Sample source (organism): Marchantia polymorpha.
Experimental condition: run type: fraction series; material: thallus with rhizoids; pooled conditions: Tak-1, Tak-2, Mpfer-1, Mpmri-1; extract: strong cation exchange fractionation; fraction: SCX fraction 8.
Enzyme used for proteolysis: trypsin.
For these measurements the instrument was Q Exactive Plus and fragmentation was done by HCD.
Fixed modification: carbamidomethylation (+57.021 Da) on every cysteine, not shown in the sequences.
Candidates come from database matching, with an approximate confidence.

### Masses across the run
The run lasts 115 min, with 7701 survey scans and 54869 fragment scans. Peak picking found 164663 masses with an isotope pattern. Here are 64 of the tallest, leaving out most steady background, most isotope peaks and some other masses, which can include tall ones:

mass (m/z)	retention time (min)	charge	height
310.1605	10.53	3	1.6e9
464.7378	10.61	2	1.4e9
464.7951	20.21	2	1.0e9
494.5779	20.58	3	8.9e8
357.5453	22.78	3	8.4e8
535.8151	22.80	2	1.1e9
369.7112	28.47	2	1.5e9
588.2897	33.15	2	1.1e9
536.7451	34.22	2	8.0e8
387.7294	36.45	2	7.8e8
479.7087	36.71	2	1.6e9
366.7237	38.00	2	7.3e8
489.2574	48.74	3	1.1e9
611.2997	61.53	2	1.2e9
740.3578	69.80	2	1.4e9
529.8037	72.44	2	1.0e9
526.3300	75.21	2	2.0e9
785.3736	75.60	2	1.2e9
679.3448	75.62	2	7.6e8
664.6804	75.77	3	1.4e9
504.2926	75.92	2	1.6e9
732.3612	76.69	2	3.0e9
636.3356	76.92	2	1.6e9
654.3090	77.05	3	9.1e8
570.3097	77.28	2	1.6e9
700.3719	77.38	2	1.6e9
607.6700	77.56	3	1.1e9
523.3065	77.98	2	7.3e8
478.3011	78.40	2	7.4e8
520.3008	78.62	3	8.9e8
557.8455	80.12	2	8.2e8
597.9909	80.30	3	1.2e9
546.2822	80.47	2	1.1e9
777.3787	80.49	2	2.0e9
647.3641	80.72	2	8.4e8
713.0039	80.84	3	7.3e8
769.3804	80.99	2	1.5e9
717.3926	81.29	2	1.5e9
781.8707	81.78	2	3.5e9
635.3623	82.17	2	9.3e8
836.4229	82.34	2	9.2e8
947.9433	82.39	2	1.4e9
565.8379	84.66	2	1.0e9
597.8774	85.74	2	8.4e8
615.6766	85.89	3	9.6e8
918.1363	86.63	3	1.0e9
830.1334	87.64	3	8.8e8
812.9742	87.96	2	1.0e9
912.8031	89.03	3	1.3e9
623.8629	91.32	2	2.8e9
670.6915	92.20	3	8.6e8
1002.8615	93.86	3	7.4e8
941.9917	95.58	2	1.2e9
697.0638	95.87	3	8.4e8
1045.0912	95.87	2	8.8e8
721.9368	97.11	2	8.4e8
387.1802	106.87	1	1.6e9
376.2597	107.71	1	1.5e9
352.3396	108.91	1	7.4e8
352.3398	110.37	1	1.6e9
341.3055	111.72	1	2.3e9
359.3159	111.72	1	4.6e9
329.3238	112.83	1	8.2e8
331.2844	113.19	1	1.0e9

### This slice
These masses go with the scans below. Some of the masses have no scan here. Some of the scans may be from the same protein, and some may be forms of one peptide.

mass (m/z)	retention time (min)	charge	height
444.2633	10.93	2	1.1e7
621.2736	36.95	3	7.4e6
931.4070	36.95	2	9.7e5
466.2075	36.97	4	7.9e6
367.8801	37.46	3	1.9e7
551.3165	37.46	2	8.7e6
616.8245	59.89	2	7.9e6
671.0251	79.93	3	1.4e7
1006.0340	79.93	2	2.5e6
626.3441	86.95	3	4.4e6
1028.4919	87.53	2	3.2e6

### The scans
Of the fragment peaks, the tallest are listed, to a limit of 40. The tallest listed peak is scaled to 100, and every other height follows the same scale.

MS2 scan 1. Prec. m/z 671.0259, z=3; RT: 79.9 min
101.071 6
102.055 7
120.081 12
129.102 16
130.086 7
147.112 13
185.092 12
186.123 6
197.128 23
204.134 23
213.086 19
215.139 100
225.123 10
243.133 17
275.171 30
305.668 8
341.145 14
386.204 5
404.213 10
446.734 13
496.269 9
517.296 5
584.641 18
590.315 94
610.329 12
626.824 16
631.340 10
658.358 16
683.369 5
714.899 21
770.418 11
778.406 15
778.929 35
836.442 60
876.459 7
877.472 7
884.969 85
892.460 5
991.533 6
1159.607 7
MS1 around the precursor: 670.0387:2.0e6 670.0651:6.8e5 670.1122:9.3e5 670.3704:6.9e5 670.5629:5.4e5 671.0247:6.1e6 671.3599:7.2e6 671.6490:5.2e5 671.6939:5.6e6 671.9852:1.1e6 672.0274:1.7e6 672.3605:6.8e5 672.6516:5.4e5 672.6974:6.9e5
Match: ELPDQLRPGQVFNIEAGK 99%
Peak labels: immonium Q at 101.071, a1 at 102.055, immonium F at 120.081, y1-18 at 129.102, y1-17 at 130.086, y1 at 147.112, int PD-28 at 185.092, y2-18 at 186.123, y2 at 204.134, int PD at 213.086, a2 at 215.139, b2-18 at 225.123, b2 at 243.133, y3 at 275.171, int PDQ at 341.145, y4-18 at 386.204, y4 at 404.213, y5 at 517.296, y16^3+ at 590.315, int PDQLR at 610.329, y6 at 631.340, y12^2+ at 658.358, y13^2+ at 714.899, y14-17^2+ at 770.418, y7 at 778.406, y14^2+ at 778.929, y15^2+ at 836.442, y16-17^2+ at 876.459, y8 at 877.472, y16^2+ at 884.969, y11 at 1159.607

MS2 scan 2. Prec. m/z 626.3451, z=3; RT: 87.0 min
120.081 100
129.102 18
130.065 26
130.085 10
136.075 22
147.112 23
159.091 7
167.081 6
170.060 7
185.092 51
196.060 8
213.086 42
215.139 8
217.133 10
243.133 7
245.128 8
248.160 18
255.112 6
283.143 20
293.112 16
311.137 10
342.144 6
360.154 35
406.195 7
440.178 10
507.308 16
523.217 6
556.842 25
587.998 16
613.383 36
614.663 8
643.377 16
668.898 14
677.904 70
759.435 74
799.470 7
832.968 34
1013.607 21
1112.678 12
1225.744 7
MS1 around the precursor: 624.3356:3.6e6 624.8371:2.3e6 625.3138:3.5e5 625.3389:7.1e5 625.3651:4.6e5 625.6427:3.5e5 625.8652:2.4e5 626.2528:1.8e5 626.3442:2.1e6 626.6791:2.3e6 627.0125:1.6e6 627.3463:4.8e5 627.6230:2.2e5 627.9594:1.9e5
Match: DPFYELVTLRPGGIATK 99%
Peak labels: immonium F at 120.081, y1-18 at 129.102, y1-17 at 130.085, immonium Y at 136.075, y1 at 147.112, a2 at 185.092, b2 at 213.086, int TL at 215.139, int PF-28 at 217.133, int EL at 243.133, int PF at 245.128, y2 at 248.160, int FY-28 at 283.143, int YE at 293.112, int FY at 311.137, b3-18 at 342.144, b3 at 360.154, int YEL at 406.195, int FYE at 440.178, y10^2+ at 507.308, b4 at 523.217, y11^2+ at 556.842, y16^3+ at 587.998, y12^2+ at 613.383, y7 at 643.377, y13-18^2+ at 668.898, y13^2+ at 677.904, y14^2+ at 759.435, y8 at 799.470, y15^2+ at 832.968, y10 at 1013.607, y11 at 1112.678

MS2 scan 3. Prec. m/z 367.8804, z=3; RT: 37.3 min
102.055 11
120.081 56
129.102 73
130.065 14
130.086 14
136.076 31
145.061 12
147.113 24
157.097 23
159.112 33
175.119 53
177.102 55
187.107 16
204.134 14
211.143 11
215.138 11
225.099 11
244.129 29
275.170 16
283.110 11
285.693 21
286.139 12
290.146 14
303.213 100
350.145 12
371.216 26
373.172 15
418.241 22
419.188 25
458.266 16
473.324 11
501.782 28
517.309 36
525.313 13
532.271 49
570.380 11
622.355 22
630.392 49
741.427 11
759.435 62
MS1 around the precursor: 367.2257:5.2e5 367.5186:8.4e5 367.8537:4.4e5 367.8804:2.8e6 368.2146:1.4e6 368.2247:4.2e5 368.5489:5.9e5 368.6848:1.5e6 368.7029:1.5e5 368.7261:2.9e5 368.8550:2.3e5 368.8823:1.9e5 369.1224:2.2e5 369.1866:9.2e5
Match: VSGVELVDKR 99%
Peak labels: immonium E at 102.055, int GV-28 at 129.102, int SG at 145.061, int GV at 157.097, a2 at 159.112, y1 at 175.119, b2 at 187.107, b3 at 244.129, int GVE at 286.139, y2 at 303.213, y6-18^2+ at 371.216, int SGVE at 373.172, y3 at 418.241, y8^2+ at 458.266, y9^2+ at 501.782, y4 at 517.309, y5 at 630.392, y6-18 at 741.427, y6 at 759.435

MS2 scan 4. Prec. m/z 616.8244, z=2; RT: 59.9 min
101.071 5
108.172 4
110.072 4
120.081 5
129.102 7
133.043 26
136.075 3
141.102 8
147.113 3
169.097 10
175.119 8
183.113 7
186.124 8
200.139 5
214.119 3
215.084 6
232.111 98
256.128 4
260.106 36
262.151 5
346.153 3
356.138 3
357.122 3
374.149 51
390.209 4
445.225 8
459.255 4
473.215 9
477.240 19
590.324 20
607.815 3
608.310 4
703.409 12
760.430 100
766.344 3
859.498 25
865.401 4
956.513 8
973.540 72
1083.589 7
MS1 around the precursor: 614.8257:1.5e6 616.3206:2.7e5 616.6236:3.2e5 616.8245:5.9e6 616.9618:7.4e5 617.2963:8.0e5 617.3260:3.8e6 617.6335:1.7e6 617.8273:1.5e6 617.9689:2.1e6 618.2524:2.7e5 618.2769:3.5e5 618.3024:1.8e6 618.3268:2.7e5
Match: CVNVGLLSQSR 99%
Peak labels: immonium Q at 101.071, a1 at 133.043, y1 at 175.119, int VN-28 at 186.124, int VN at 214.119, a2 at 232.111, b2 at 260.106, y2 at 262.151, a3 at 346.153, b3-18 at 356.138, b3-17 at 357.122, b3 at 374.149, y3 at 390.209, a4 at 445.225, b4 at 473.215, y4 at 477.240, y5 at 590.324, precursor-18^2+ at 607.815, precursor-17^2+ at 608.310, y6 at 703.409, y7 at 760.430, y8 at 859.498, y9-17 at 956.513, y9 at 973.540

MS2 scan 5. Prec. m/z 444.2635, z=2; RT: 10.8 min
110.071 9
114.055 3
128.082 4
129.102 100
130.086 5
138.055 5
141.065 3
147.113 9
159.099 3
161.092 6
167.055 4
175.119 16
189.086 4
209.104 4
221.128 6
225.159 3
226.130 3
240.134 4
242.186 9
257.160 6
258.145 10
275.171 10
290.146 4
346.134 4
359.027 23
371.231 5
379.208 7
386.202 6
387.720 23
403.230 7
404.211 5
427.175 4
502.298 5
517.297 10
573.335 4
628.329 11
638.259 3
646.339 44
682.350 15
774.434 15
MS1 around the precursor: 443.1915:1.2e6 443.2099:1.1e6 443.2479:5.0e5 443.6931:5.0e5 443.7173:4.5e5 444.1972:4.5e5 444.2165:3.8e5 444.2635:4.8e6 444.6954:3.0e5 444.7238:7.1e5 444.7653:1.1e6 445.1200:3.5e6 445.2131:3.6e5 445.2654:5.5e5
Match: LKELEQK 65%; else IKELEQK 30%
Peak labels, assuming the first: y1-18 at 129.102, y1-17 at 130.086, y1 at 147.113, b2-17 at 225.159, b2 at 242.186, y2-18 at 257.160, y2-17 at 258.145, y2 at 275.171, b3 at 371.231, y6-17^2+ at 379.208, y3-18 at 386.202, y6^2+ at 387.720, y3 at 404.211, y4 at 517.297, y5-18 at 628.329, y5 at 646.339, y6 at 774.434

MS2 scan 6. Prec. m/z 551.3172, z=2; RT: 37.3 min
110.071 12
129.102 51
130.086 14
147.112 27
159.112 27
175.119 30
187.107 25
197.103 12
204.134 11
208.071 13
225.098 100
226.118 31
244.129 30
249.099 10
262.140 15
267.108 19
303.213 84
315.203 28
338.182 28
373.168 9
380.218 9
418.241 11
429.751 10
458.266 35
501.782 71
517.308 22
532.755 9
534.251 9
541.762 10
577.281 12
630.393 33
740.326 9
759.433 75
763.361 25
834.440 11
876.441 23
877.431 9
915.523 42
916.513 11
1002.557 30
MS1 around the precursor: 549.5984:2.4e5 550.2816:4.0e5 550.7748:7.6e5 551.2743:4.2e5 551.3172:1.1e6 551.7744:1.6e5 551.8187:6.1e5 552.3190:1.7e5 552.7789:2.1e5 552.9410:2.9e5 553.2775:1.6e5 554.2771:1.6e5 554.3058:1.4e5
Same neutral mass as scan 3, at another charge and at about the same time. Recurring here: scan 3's y1, y2, y3, y4, y5, y6, y8^2+ and y9^2+.
Match: VSGVELVDKR 99%
Peak labels: a2 at 159.112, y1 at 175.119, b2 at 187.107, b3-18 at 226.118, b3 at 244.129, y2 at 303.213, y6^2+ at 380.218, y3 at 418.241, y7^2+ at 429.751, y8^2+ at 458.266, y9^2+ at 501.782, y4 at 517.308, y5 at 630.393, y6 at 759.433, y8 at 915.523, y9 at 1002.557

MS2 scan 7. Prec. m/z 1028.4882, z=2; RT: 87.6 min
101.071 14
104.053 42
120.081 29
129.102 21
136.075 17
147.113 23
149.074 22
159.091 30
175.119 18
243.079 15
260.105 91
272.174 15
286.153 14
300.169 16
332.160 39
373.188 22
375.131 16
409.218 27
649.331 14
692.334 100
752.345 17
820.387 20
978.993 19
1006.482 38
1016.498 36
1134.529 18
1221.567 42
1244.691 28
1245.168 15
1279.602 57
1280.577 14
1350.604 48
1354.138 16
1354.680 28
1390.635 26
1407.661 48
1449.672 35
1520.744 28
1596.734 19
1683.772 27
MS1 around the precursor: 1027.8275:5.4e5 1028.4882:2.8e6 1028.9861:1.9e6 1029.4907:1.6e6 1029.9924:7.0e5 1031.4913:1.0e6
Match: MQISFVESQWQPADSFR 99%
Peak labels: immonium Q at 101.071, immonium M at 104.053, immonium F at 120.081, immonium W at 159.091, y1 at 175.119, b2-17 at 243.079, b2 at 260.105, b3 at 373.188, y3 at 409.218, y6 at 692.334, y7 at 820.387, y9 at 1134.529, y10 at 1221.567, y11 at 1350.604, y12 at 1449.672, y13 at 1596.734, y14 at 1683.772

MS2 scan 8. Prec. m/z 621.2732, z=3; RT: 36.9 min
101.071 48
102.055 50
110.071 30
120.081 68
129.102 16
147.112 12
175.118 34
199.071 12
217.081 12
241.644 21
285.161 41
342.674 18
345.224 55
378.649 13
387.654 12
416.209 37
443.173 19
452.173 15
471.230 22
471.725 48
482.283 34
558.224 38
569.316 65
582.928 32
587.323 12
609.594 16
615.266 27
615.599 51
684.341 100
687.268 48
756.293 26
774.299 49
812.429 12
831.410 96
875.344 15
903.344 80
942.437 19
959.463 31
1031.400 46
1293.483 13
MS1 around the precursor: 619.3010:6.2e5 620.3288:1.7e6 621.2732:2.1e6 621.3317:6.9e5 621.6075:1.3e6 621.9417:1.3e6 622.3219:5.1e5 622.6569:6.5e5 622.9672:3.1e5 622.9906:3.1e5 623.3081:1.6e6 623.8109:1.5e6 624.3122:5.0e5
Match: DGRNDESEQFDSHGLR 99%
Peak labels: immonium Q at 101.071, immonium E at 102.055, immonium H at 110.071, immonium F at 120.081, y1 at 175.118, int ES-18 at 199.071, int ES at 217.081, y4^2+ at 241.644, y5^2+ at 285.161, y6^2+ at 342.674, y3 at 345.224, b7-18^2+ at 378.649, b7^2+ at 387.654, y7^2+ at 416.209, b8-18^2+ at 443.173, b8^2+ at 452.173, y8-18^2+ at 471.230, y8-17^2+ at 471.725, y4 at 482.283, b5 at 558.224, y5 at 569.316, y15^3+ at 582.928, precursor-18^3+ at 615.266, precursor-17^3+ at 615.599, y6 at 684.341, b6 at 687.268, b7-18 at 756.293, b7 at 774.299, y7 at 831.410, a8 at 875.344, b8 at 903.344, y8-17 at 942.437, y8 at 959.463, b9 at 1031.400

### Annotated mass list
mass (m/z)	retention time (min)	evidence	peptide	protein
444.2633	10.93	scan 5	LKELEQK (I or L uncertain)	Uncharacterized protein (A0A176WI98)
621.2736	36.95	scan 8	DGRNDESEQFDSHGLR	Uncharacterized protein (A0A176WI98)
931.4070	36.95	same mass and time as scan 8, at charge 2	DGRNDESEQFDSHGLR	Uncharacterized protein (A0A176WI98)
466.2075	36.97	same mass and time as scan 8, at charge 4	DGRNDESEQFDSHGLR	Uncharacterized protein (A0A176WI98)
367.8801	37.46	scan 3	VSGVELVDKR	Uncharacterized protein (A0A176WI98)
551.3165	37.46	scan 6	VSGVELVDKR	Uncharacterized protein (A0A176WI98)
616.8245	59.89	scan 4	CVNVGLLSQSR	Uncharacterized protein (A0A176WI98)
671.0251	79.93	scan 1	ELPDQLRPGQVFNIEAGK	Uncharacterized protein (A0A176WI98)
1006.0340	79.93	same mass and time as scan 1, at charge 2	ELPDQLRPGQVFNIEAGK	Uncharacterized protein (A0A176WI98)
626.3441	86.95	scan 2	DPFYELVTLRPGGIATK	Uncharacterized protein (A0A176WI98)
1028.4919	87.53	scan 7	MQISFVESQWQPADSFR	Uncharacterized protein (A0A176WI98)

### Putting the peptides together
- Scans 1, 2, 3, 4, 5, 6, 7 and 8: 7 peptides of Uncharacterized protein (AXG93_673s1050, A0A176WI98). These scans cover residues 134-149, 167-176, 185-201, 234-261, 388-405 and 440-446 of its 837 residues.